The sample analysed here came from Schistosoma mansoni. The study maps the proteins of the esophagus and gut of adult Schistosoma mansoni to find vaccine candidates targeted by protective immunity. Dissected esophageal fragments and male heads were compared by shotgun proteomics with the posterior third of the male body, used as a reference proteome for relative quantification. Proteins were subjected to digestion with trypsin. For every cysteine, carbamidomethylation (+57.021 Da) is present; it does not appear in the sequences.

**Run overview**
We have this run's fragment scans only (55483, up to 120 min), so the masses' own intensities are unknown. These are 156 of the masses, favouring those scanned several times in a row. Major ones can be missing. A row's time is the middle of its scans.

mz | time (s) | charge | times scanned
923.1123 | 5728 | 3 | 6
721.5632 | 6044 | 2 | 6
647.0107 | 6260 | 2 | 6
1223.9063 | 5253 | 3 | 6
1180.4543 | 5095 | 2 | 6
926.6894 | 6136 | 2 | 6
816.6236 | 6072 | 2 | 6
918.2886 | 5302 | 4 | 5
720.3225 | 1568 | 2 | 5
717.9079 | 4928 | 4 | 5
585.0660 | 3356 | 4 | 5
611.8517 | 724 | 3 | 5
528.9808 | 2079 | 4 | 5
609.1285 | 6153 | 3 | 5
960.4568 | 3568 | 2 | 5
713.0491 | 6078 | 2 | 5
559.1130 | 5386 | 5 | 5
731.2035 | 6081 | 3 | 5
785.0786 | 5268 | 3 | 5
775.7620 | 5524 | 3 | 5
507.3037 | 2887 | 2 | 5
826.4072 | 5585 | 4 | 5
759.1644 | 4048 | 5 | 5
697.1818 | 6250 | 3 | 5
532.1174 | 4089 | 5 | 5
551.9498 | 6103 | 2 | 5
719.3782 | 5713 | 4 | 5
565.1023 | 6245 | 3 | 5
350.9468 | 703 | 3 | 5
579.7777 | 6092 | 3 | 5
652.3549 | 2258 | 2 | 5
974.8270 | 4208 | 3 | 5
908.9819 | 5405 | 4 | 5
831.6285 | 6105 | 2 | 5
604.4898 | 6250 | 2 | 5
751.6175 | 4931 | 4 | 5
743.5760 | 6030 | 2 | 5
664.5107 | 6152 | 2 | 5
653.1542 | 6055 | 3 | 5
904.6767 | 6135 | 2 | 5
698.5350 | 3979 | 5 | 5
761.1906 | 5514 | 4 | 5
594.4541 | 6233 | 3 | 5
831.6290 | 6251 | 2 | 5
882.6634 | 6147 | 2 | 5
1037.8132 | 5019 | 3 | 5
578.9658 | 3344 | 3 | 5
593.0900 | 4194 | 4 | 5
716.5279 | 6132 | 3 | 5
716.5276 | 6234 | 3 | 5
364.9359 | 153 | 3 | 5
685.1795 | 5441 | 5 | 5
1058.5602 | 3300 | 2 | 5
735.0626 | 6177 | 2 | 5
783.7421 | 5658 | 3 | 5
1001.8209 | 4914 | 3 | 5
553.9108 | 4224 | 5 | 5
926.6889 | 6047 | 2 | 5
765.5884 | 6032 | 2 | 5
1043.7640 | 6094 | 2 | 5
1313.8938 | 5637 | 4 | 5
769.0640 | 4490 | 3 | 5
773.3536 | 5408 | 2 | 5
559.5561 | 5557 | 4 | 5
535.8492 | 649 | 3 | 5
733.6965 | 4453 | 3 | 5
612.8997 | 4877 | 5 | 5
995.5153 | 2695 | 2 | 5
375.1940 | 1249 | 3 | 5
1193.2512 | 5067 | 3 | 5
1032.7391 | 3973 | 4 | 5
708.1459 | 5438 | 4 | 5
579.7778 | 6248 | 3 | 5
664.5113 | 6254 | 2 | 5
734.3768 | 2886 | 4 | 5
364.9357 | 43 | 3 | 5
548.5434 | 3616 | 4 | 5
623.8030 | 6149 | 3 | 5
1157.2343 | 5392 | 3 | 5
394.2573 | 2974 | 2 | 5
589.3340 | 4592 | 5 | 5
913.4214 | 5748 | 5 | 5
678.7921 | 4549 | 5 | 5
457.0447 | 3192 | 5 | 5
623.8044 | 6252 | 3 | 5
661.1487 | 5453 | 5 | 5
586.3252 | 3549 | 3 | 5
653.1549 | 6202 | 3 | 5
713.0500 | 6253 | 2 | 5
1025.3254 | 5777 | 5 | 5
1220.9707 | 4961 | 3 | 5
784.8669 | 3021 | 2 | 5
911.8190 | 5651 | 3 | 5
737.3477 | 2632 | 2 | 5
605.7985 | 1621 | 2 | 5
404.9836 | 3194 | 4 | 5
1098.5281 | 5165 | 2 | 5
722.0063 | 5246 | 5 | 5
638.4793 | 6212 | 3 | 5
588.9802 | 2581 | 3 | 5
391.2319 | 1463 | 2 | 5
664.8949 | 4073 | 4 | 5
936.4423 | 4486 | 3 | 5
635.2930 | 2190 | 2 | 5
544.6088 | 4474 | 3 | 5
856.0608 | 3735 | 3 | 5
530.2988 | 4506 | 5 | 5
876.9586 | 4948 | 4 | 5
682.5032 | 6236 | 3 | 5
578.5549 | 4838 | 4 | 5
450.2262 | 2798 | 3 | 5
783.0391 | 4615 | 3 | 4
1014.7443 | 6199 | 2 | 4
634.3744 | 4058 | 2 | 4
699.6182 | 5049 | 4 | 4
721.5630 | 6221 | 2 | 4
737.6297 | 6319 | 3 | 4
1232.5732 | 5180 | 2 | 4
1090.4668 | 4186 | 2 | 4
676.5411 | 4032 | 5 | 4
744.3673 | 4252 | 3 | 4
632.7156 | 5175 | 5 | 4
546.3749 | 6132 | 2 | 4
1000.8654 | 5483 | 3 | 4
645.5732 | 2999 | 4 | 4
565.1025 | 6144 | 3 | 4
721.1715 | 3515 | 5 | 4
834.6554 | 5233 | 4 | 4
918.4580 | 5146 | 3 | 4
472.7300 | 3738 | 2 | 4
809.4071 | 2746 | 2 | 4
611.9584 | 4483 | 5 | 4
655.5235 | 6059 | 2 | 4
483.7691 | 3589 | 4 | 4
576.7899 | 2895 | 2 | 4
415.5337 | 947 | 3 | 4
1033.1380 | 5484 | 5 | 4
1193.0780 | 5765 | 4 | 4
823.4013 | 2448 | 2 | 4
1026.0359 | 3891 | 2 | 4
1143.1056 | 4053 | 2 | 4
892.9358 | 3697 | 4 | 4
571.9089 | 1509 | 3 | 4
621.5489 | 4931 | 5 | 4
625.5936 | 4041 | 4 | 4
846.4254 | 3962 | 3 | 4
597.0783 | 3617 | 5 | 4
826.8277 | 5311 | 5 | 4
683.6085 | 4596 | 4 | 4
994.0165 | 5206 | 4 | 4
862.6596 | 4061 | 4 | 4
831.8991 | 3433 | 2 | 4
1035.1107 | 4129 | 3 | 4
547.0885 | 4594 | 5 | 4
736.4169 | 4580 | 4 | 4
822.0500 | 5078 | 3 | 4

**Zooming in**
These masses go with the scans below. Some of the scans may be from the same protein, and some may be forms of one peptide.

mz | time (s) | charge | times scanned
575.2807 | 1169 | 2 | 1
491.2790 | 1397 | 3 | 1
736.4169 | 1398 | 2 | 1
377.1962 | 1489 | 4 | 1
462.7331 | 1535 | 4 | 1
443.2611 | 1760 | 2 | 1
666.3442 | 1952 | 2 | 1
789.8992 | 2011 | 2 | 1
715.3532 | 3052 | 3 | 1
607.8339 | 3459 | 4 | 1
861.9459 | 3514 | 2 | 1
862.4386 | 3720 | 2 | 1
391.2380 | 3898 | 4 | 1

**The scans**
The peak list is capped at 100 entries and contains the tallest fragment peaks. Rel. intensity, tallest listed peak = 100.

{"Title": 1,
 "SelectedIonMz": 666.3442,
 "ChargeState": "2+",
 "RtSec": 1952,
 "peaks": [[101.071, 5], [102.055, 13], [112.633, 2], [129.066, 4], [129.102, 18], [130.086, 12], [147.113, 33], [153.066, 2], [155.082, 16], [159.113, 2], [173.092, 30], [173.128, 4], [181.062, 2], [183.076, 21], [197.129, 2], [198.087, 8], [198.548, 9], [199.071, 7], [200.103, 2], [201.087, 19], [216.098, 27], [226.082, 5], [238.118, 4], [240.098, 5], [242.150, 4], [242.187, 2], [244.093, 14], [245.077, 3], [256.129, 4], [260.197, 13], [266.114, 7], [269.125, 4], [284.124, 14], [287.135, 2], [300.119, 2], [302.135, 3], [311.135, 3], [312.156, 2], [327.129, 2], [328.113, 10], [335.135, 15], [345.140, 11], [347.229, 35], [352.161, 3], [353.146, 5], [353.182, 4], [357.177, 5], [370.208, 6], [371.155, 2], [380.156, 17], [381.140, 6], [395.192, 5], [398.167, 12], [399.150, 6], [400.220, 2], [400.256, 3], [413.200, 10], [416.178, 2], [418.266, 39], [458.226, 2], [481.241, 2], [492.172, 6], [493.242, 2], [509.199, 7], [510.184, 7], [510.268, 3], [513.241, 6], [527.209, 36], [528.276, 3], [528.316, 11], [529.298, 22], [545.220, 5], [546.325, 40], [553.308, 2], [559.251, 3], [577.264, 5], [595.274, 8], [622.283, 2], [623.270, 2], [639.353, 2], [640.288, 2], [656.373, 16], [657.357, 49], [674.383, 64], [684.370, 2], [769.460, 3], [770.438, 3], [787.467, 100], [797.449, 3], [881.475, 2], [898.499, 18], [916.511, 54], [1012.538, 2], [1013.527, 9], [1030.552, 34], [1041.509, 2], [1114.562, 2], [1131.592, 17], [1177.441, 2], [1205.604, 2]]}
Candidates, best first:
* EATNELQQASLK (confidence 0.99)
Source protein: Putative heat shock protein 70 (Hsp70) (A0A3Q0KK62)
Labelled peaks:
y7 787.47
y6 674.38
y8 916.51
y6-NH3 657.36
y5 546.33
y4 418.27
b5-H2O 527.21
y3 347.23
y9 1030.55
y1 147.11
a2 173.09
int. TN 216.10
y5-NH3 529.30
b2-H2O 183.08
b2 201.09
y1-H2O 129.10
y8-H2O 898.50
y10 1131.59
y6-H2O 656.37
int. NE 244.09
b3-H2O 284.12
a1 102.06
y2 260.20
y1-NH3 130.09
b4-H2O 398.17
int. TNE 345.14
y5-H2O 528.32
y9-NH3 1013.53
int. TN-H2O 198.09
b4-NH3 399.15
int. LQQ 370.21
Imm-Q 101.07
int. NEL 357.18
b5 545.22
int. NE-H2O 226.08
int. ATN-H2O 269.13
int. LQ 242.15
y7-H2O 769.46
y7-NH3 770.44
y4-H2O 400.26
b3 302.14
int. QA 200.10
y9-H2O 1012.54
int. TNEL 458.23
int. TNE-H2O 327.13
b6-H2O 640.29
int. QASL 400.22
int. ATN 287.14
b4 416.18
y2-H2O 242.19

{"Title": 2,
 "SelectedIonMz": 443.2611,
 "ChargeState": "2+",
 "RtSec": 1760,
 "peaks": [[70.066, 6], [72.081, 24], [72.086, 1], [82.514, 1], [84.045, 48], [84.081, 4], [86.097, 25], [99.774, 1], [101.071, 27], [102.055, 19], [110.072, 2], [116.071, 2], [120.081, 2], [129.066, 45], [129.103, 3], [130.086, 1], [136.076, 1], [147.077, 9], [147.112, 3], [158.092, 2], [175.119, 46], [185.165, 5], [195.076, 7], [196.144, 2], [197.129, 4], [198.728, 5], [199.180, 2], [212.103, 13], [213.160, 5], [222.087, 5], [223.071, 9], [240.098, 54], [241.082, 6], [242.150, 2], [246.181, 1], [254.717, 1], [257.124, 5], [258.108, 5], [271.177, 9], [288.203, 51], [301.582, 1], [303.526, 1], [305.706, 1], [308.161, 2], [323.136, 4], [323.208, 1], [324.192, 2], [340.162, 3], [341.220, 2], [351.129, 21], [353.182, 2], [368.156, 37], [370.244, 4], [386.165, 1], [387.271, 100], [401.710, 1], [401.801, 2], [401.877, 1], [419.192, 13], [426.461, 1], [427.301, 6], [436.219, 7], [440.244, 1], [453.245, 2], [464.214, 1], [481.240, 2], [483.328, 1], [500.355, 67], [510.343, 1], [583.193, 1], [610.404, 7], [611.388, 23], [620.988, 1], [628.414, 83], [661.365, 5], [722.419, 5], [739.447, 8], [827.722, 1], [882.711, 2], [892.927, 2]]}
Candidates, best first:
* EQQIVIR (confidence 0.99)
Source protein: Putative heat shock protein 70 (Hsp70) (A0A3Q0KK62)
Labelled peaks:
y3 387.27
y5 628.41
y4 500.36
b2-H2O 240.10
y2 288.20
Imm-E-H2O 84.05
y1 175.12
b3-H2O 368.16
Imm-Q 101.07
Imm-L/I 86.10
Imm-V 72.08
y5-NH3 611.39
a1 102.06
y2-NH3 271.18
y6-NH3 739.45
b2-NH3 241.08
int. IV-CO 185.17
b2 258.11
int. QQ 257.12
int. IV 213.16
y3-NH3 370.24
b4-H2O 481.24
int. QIV 341.22
int. QI 242.15
y1-NH3 158.09
y4-NH3 483.33
b3 386.17

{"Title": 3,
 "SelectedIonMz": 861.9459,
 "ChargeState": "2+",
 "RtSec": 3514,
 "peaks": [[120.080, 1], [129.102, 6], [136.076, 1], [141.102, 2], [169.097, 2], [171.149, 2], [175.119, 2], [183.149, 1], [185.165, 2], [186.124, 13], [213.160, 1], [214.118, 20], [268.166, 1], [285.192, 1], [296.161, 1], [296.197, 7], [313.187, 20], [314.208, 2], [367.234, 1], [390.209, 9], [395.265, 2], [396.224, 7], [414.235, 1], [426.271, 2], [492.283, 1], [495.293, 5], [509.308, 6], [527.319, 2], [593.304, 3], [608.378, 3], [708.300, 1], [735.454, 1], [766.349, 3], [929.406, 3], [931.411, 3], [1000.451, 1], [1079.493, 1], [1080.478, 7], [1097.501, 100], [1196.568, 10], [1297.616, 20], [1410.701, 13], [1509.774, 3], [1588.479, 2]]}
Candidates, best first:
* NVVITVPAYFNDSQR (confidence 0.99)
Source protein: Putative heat shock protein 70 (Hsp70) (A0A3Q0KK62)
Labelled peaks:
y9 1097.50
y11 1297.62
b2 214.12
b3 313.19
a2 186.12
y12 1410.70
y10 1196.57
y3 390.21
int. VIT-H2O 296.20
y9-NH3 1080.48
b5-H2O 509.31
y13 1509.77
y7 929.41
y6 766.35
b6-H2O 608.38
b5 527.32
int. PA 169.10
y1 175.12
b4 426.27
int. VIT 314.21
int. PA-CO 141.10
int. VI-CO 185.17
y8 1000.45
y9-H2O 1079.49
int. VI 213.16
a3 285.19
Imm-F 120.08
int. PAYFND 708.30
int. VPA 268.17
b3-NH3 296.16
Imm-Y 136.08

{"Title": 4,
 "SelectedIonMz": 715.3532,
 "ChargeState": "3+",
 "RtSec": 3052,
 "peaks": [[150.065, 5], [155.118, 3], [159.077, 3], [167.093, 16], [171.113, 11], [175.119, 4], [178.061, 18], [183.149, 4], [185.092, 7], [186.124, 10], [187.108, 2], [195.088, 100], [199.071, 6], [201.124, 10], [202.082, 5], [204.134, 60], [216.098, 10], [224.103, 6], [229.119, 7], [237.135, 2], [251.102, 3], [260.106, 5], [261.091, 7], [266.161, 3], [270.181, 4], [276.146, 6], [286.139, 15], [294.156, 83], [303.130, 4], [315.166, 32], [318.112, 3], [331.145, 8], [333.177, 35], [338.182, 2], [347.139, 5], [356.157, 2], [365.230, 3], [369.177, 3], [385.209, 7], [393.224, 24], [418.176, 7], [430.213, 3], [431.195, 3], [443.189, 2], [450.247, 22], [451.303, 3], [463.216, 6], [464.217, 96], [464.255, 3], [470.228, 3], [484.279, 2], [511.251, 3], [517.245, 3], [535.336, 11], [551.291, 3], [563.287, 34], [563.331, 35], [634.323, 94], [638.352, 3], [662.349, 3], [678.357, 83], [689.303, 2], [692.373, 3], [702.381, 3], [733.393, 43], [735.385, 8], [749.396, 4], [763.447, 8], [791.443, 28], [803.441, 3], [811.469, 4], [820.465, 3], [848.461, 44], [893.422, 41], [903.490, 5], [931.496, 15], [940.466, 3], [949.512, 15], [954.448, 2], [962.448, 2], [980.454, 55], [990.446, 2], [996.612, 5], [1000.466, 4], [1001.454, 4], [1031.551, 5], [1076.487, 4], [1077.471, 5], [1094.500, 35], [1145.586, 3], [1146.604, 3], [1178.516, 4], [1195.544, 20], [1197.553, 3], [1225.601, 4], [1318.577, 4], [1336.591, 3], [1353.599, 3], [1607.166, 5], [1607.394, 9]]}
Candidates, best first:
* GHVVGIDLGTTNSCVAVMEGK (confidence 0.99)
Source protein: Putative heat shock protein 70 (Hsp70) (A0A3Q0KK62)
Labelled peaks:
b2 195.09
y4 464.22
y6 634.32
b3 294.16
b7 678.36
y2 204.13
y9 980.45
b9 848.46
y7 733.39
y8 893.42
b6 563.33
y3 333.18
y10 1094.50
y5 563.29
y3-H2O 315.17
b8 791.44
b4 393.22
b5 450.25
y11 1195.54
y3²⁺ 167.09
b10 949.51
b10-H2O 931.50
int. GID 286.14
a6 535.34
int. GI 171.11
int. ID-CO 201.12
int. TN 216.10
y2-H2O 186.12
int. CVA 331.15
a8 763.45
int. VGID 385.21
int. SCVA 418.18
int. ME 261.09
int. ID 229.12
b3-H2O 276.15
int. NS 202.08
int. SCV 347.14
y10-NH3 1077.47
int. CV 260.11
int. VGI 270.18
int. TNS 303.13
y10-H2O 1076.49
y11-NH3 1178.52
a3 266.16
a4 365.23
int. GT 159.08
a9 820.47
int. CVAV 430.21
int. AVME 431.20
int. MEG 318.11
y13-NH3 1336.59
y2-NH3 187.11
int. HV 237.14
y9-H2O 962.45

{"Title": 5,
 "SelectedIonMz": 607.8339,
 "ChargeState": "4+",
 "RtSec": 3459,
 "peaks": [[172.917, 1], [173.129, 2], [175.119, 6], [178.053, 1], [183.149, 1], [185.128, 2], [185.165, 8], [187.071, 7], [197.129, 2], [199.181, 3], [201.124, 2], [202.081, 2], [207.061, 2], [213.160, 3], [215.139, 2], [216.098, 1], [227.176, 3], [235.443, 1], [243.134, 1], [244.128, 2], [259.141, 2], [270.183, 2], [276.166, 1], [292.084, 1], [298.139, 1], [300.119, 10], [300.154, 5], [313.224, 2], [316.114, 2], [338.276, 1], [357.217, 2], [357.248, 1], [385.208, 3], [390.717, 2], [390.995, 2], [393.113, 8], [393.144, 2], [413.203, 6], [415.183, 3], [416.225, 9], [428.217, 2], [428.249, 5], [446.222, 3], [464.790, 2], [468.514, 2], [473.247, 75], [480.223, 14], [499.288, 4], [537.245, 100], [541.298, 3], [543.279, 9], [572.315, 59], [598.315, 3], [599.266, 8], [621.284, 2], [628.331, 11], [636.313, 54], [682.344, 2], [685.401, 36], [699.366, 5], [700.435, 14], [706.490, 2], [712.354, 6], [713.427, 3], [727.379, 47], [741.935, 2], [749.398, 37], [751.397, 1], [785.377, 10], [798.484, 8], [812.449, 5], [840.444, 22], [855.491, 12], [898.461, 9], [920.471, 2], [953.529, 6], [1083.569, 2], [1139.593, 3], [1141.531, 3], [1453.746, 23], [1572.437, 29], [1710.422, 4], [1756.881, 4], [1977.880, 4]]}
Candidates, best first:
* ALKDAEVKPSDIGEIILVGGM[Oxidation]TR (confidence 0.99)
Source protein: Putative heat shock protein 70 (Hsp70) (A0A3Q0KK62)
Labelled peaks:
y5 537.25
y5-CH4SO 473.25
y11-H2O²⁺ 572.32
y6 636.31
b14²⁺ 727.38
y7 749.40
y7-CH4SO 685.40
b14 1453.75
y4 480.22
b8 855.49
b6 628.33
int. PSD 300.12
y4-CH4SO 416.23
int. LV-CO 185.17
int. PSDIGE 599.27
y8-CH4SO 798.48
int. DA 187.07
y1 175.12
int. PSDI 413.20
int. AEV 300.15
b4 428.25
b5 499.29
int. II-CO 199.18
int. LV 213.16
int. II 227.18
int. DAEV 415.18
y2-NH3 259.14
int. EI-CO 215.14
b2 185.13
int. KPSD 428.22
int. DAE 316.11
int. KD 244.13
b3 313.22
int. LVG 270.18
y2 276.17
int. EI 243.13

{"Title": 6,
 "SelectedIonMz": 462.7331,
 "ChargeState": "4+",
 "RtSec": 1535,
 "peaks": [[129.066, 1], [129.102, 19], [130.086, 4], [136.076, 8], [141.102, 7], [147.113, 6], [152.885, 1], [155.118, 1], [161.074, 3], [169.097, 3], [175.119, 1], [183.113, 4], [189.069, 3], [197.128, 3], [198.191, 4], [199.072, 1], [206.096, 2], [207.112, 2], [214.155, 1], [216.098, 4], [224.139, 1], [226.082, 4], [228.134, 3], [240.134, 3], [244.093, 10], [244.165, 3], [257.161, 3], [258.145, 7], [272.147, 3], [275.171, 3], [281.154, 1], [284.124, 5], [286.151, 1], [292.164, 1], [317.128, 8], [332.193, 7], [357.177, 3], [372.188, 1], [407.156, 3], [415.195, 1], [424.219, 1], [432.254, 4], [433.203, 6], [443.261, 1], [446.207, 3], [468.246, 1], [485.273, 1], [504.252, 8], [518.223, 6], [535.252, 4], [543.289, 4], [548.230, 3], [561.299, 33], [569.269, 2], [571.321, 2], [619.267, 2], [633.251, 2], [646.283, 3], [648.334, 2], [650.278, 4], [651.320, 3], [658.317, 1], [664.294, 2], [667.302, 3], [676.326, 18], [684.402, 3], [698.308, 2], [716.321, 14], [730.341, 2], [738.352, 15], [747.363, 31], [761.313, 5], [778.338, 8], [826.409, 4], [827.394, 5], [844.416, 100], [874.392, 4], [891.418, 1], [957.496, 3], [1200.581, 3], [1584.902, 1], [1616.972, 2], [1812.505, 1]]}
Candidates, best first:
* INEYKDQLPADEREK (confidence 0.99)
Source protein: Putative heat shock protein 70 (Hsp70) (A0A3Q0KK62)
Labelled peaks:
y7 844.42
y4 561.30
y6 747.36
y1-H2O 129.10
y5 676.33
int. NE 244.09
Imm-Y 136.08
y2-H2O 258.15
int. PA-CO 141.10
y1 147.11
y7-NH3 827.39
int. PAD 284.12
b7-NH3 874.39
y7-H2O 826.41
y1-NH3 130.09
int. NE-CO 216.10
y3 432.25
int. NEYK 535.25
y9²⁺ 543.29
int. NE-H2O 226.08
b3 357.18
y8 957.50
int. PA 169.10
b2 228.13
y10 1200.58
y4-H2O²⁺ 272.15
int. NEY 407.16
b5 648.33
int. PADERE 698.31
int. PADER 569.27
y6-NH3 730.34
b7 891.42
int. ERE 415.20
int. KDQL 485.27
y5-H2O 658.32
int. KDQ 372.19
int. YK 292.16
y4²⁺ 281.15
int. ER 286.15

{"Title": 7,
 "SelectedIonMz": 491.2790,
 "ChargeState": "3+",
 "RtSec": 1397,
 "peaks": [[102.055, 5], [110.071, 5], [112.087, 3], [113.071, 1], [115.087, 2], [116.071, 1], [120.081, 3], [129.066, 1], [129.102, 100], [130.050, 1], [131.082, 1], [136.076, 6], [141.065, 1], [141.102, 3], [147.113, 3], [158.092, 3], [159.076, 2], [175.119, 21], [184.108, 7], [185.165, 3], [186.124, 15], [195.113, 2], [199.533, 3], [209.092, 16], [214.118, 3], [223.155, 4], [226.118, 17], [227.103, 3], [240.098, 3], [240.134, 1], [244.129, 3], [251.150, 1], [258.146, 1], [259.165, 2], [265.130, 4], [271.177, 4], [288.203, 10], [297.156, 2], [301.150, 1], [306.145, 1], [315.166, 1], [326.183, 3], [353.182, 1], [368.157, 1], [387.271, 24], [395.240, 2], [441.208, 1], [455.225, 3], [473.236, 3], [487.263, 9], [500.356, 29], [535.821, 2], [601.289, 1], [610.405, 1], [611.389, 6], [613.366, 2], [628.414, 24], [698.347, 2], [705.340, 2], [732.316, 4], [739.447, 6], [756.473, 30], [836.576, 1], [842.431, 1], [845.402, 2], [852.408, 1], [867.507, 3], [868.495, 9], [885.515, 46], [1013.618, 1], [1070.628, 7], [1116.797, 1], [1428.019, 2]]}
Against scan 2, the neutral mass is about 586.31 Da heavier. Recurring here: that scan's y1, y2, y3, y4 and y5.
Candidates, best first:
* DKGTGKEQQIVIR (confidence 0.95)
* KDGTGKEQQIVIR (confidence 0.05)
Source protein: Putative heat shock protein 70 (Hsp70) (A0A3Q0KK62)
Labelled peaks (first sequence):
y7 885.52
y6 756.47
y4 500.36
y3 387.27
y5 628.41
y1 175.12
b2-H2O 226.12
int. KG 186.12
y2 288.20
y7-NH3 868.50
y9 1070.63
y6-NH3 739.45
y5-NH3 611.39
Imm-E 102.06
y2-NH3 271.18
b2 244.13
y7-H2O 867.51
b2-NH3 227.10
Imm-R-NH3 112.09
y1-NH3 158.09
b7-H2O 698.35
int. GKE-H2O 297.16
y9²⁺ 535.82
int. GT 159.08
b3 301.15
int. GT-CO 131.08
y8 1013.62
int. GKE 315.17
int. KE-H2O 240.13
int. GT-H2O 141.07
b5-H2O 441.21
int. KE 258.15

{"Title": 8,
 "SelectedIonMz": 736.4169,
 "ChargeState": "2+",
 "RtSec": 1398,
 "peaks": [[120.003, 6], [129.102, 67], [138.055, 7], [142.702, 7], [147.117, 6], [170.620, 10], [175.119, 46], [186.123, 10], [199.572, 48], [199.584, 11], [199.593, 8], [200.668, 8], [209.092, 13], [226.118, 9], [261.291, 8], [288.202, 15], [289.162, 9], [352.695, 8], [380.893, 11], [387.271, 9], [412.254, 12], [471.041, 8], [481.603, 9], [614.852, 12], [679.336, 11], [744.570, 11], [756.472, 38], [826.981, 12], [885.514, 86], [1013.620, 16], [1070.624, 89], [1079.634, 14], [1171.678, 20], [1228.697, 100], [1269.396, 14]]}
The same neutral mass as scan 7, at another charge and at about the same time. The peaks in common include that scan's y1, y2, y3, y6, y7 and y9.
Candidates, best first:
* DKGTGKEQQIVIR (confidence 0.99)
Source protein: Putative heat shock protein 70 (Hsp70) (A0A3Q0KK62)
Labelled peaks:
y11 1228.70
y9 1070.62
y7 885.51
y1 175.12
y6 756.47
y10 1171.68
y2 288.20
y11²⁺ 614.85
int. KG 186.12
b2-H2O 226.12
y3 387.27

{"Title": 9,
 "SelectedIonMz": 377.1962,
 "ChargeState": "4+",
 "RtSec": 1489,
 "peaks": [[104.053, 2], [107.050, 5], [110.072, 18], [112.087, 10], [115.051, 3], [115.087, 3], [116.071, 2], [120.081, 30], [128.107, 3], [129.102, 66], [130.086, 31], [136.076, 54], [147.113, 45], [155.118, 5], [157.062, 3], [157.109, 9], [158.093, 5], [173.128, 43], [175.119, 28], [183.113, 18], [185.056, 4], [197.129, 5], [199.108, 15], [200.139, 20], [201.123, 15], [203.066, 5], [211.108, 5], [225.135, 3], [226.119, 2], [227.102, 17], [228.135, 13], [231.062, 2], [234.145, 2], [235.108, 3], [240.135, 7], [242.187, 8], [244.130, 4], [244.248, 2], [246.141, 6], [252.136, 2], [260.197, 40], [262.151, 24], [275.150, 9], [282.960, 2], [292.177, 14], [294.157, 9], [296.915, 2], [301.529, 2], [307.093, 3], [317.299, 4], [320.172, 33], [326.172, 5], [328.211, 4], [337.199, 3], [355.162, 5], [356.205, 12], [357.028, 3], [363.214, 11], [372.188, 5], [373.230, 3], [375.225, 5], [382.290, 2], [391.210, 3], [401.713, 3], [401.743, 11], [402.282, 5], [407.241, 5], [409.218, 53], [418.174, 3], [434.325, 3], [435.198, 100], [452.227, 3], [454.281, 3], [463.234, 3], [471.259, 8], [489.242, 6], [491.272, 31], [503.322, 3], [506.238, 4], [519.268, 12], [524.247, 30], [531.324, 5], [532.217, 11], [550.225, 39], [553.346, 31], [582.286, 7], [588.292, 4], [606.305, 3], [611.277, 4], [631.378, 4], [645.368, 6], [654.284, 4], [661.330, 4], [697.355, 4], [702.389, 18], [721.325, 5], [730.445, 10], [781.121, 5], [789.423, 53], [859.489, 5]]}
Candidates, best first:
* RYDDPEVQKDIK (confidence 0.99)
Source protein: Putative heat shock protein 70 (Hsp70) (A0A3Q0KK62)
Labelled peaks:
b3 435.20
y1-H2O 129.10
Imm-Y 136.08
y1 147.11
y2 260.20
b4 550.23
b2 320.17
y1-NH3 130.09
a2 292.18
b4-H2O 532.22
Imm-R-NH3 112.09
y6 730.45
int. VQKD 471.26
y2-H2O 242.19
int. PEV 326.17
y7 859.49
int. QKD 372.19
y3 375.23
y5 631.38
int. PEVQKD 697.36
y4 503.32
b3-NH3 418.17

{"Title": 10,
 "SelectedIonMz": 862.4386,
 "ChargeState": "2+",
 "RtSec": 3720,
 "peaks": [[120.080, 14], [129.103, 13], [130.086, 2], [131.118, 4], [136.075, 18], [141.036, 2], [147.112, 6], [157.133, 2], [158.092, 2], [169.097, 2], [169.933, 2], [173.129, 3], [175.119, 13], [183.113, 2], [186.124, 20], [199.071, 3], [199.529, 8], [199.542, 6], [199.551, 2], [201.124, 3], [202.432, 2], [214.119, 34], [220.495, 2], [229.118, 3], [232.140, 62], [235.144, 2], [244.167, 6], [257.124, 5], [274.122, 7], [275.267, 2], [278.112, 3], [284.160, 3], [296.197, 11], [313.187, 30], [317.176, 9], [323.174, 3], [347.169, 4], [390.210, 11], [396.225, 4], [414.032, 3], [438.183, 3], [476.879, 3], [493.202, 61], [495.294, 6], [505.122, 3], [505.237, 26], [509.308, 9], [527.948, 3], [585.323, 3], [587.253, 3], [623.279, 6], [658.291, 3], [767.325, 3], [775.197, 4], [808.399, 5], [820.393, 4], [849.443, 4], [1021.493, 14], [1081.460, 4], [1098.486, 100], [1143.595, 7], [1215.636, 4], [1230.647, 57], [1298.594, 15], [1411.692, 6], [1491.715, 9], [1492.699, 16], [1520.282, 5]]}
Compared with scan 3, the neutral mass is about 0.99 Da heavier. Recurring here: that scan's b2, b3, y1 and y3. Shifted by that mass: that scan's y6 to 767.33, y9 to 1098.49, y11 to 1298.59, y12 to 1411.69.
Candidates, best first:
* NVVITVPAYFN[Deamidated]DSQR (confidence 0.98)
Source protein: Putative heat shock protein 70 (Hsp70) (A0A3Q0KK62)
Labelled peaks:
y9 1098.49
b2 214.12
b3 313.19
y4 505.24
a2 186.12
Imm-Y 136.08
y11 1298.59
Imm-F 120.08
y1 175.12
y3 390.21
b5-H2O 509.31
y12 1411.69
y9-NH3 1081.46
y6 767.33
int. TV-CO 173.13
int. TV 201.12
int. TV-H2O 183.11
y1-NH3 158.09
int. PA 169.10

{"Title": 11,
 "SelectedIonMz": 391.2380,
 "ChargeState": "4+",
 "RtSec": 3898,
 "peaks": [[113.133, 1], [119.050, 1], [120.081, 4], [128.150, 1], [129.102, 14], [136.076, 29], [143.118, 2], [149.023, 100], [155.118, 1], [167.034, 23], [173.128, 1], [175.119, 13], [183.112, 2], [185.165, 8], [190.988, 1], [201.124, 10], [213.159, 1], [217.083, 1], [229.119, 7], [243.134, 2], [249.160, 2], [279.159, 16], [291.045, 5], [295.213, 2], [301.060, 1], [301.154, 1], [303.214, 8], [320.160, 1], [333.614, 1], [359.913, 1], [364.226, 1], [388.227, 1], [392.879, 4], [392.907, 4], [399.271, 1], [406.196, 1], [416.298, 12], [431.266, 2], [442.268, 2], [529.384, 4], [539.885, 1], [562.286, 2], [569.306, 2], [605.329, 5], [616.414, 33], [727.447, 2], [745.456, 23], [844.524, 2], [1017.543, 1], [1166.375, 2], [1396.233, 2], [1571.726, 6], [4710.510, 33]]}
Candidates, best first:
* AKLEYLVESLIKR (confidence 0.99)
Source protein: Putative heat shock protein 70 (Hsp70) (A0A3Q0KK62)
Labelled peaks:
y5 616.41
Imm-Y 136.08
y6 745.46
y1 175.12
y3 416.30
y2 303.21
b5 605.33
y4 529.38
b3-H2O 295.21
b4 442.27
b2-NH3 183.11
y7 844.52
y6-H2O 727.45
y6³⁺ 249.16
int. LEY 406.20
y3-NH3 399.27
y6-H2O²⁺ 364.23

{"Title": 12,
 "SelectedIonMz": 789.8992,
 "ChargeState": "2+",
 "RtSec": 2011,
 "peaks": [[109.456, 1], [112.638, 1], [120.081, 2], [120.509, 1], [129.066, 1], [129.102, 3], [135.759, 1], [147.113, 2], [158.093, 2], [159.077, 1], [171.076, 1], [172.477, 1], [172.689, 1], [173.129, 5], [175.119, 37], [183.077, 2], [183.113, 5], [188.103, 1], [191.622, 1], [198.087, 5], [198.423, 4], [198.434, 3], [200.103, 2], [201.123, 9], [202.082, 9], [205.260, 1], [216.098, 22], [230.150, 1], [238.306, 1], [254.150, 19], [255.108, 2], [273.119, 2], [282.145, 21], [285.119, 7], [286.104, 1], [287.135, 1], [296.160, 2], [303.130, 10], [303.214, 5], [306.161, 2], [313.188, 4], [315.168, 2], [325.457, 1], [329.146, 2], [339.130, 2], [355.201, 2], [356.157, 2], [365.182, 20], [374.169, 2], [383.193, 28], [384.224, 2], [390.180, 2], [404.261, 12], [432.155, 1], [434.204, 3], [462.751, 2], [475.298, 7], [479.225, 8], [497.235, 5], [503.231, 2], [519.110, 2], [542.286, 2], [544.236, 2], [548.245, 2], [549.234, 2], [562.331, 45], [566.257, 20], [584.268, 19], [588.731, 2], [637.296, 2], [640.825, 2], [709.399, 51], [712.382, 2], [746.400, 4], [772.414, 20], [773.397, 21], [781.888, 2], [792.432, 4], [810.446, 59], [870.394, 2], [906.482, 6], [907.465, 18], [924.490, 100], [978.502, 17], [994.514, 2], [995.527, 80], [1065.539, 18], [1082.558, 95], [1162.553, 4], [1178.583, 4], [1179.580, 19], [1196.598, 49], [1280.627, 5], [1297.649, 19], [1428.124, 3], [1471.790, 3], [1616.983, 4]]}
Candidates, best first:
* [Gln->pyro-Glu]-QAVTNSANTFSATKR (confidence 0.99)
Source protein: Putative heat shock protein 70 (Hsp70) (A0A3Q0KK62)
Labelled peaks:
y8 924.49
y10 1082.56
y9 995.53
y7 810.45
y6 709.40
y11 1196.60
y5 562.33
y1 175.12
b4 383.19
int. TN 216.10
b3 282.15
b4-H2O 365.18
b6-H2O 566.26
y11-NH3 1179.58
y12 1297.65
a3 254.15
b6 584.27
y8-NH3 907.47
y10-NH3 1065.54
y9-NH3 978.50
y3 404.26
int. TNS 303.13
int. NS 202.08
int. VT 201.12
b5-H2O 479.23
y4 475.30
int. TNS-H2O 285.12
y8-H2O 906.48
b5 497.24
int. TN-H2O 198.09
int. VT-H2O 183.11
y12-NH3 1280.63
int. VT-CO 173.13
y2 303.21
y7-H2O 792.43
y11-H2O 1178.58
int. ANTF 434.20
int. NSA 273.12
y1-NH3 158.09
int. NSA-H2O 255.11
b9 870.39
int. VTN 315.17
b7-H2O 637.30
y8²⁺ 462.75
Imm-F 120.08
int. TNSA 374.17
a4 355.20
b2 183.08
int. SA 159.08
int. TN-CO 188.10
int. ANT 287.14
int. TK 230.15

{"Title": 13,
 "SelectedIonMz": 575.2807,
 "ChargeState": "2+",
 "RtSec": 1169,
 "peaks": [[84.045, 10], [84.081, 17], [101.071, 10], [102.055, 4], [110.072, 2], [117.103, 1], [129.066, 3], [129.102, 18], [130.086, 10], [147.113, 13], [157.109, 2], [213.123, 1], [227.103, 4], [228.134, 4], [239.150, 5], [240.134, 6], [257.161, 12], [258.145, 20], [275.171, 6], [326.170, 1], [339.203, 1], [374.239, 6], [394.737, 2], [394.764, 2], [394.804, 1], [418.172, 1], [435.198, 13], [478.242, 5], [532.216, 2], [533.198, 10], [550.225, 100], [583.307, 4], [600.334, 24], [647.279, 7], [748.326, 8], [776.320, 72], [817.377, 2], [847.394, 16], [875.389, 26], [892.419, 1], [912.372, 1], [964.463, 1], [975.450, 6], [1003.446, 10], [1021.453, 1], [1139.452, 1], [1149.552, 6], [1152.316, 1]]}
Compared with scan 9, the neutral mass is about 356.21 Da lighter. Shared peaks include scan 9's b3, b4 and y1. Shifted by that mass: that scan's y5 to 275.17 (y2 here), y6 to 374.24 (y3 here).
Candidates, best first:
* RYDDPEVQK (confidence 0.99)
Source protein: Putative heat shock protein 70 (Hsp70) (A0A3Q0KK62)
Labelled peaks:
b4 550.23
b6 776.32
b7 875.39
y5 600.33
y2-NH3 258.15
y1-H2O 129.10
Imm-K-NH3 84.08
a7 847.39
b3 435.20
y1 147.11
y2-H2O 257.16
Imm-Q 101.07
b8 1003.45
Imm-E-H2O 84.05
b4-NH3 533.20
y1-NH3 130.09
a6 748.33
b5 647.28
precursor 1149.55
y8-H2O 975.45
y3 374.24
y2 275.17
Imm-E 102.06
int. VQ 228.13
y5-NH3 583.31
int. PE 227.10
b4-H2O 532.22
b3-NH3 418.17
int. PEV 326.17

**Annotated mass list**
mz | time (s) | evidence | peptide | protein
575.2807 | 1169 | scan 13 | RYDDPEVQK | Putative heat shock protein 70 (Hsp70) (A0A3Q0KK62)
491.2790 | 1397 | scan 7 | DKGTGKEQQIVIR | Putative heat shock protein 70 (Hsp70) (A0A3Q0KK62)
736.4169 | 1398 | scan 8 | DKGTGKEQQIVIR | Putative heat shock protein 70 (Hsp70) (A0A3Q0KK62)
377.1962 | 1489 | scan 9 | RYDDPEVQKDIK | Putative heat shock protein 70 (Hsp70) (A0A3Q0KK62)
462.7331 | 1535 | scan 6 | INEYKDQLPADEREK | Putative heat shock protein 70 (Hsp70) (A0A3Q0KK62)
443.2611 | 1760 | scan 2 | EQQIVIR | Putative heat shock protein 70 (Hsp70) (A0A3Q0KK62)
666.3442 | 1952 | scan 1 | EATNELQQASLK | Putative heat shock protein 70 (Hsp70) (A0A3Q0KK62)
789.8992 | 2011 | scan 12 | [Gln->pyro-Glu]-QAVTNSANTFSATKR | Putative heat shock protein 70 (Hsp70) (A0A3Q0KK62)
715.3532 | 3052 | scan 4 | GHVVGIDLGTTNSCVAVMEGK | Putative heat shock protein 70 (Hsp70) (A0A3Q0KK62)
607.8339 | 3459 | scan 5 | ALKDAEVKPSDIGEIILVGGM[Oxidation]TR | Putative heat shock protein 70 (Hsp70) (A0A3Q0KK62)
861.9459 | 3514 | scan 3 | NVVITVPAYFNDSQR | Putative heat shock protein 70 (Hsp70) (A0A3Q0KK62)
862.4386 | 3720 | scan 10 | NVVITVPAYFN[Deamidated]DSQR | Putative heat shock protein 70 (Hsp70) (A0A3Q0KK62)
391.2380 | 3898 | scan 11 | AKLEYLVESLIKR | Putative heat shock protein 70 (Hsp70) (A0A3Q0KK62)

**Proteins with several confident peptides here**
- Scans 1, 2, 3, 4, 5, 6, 7, 8, 9, 10, 11, 12 and 13: 11 peptides of Putative heat shock protein 70 (Hsp70) (A0A3Q0KK62). These scans cover residues 30-50, 85-99, 104-115, 165-179, 326-338, 346-368, 513-525, 573-587 and 612-623 of its 653 residues.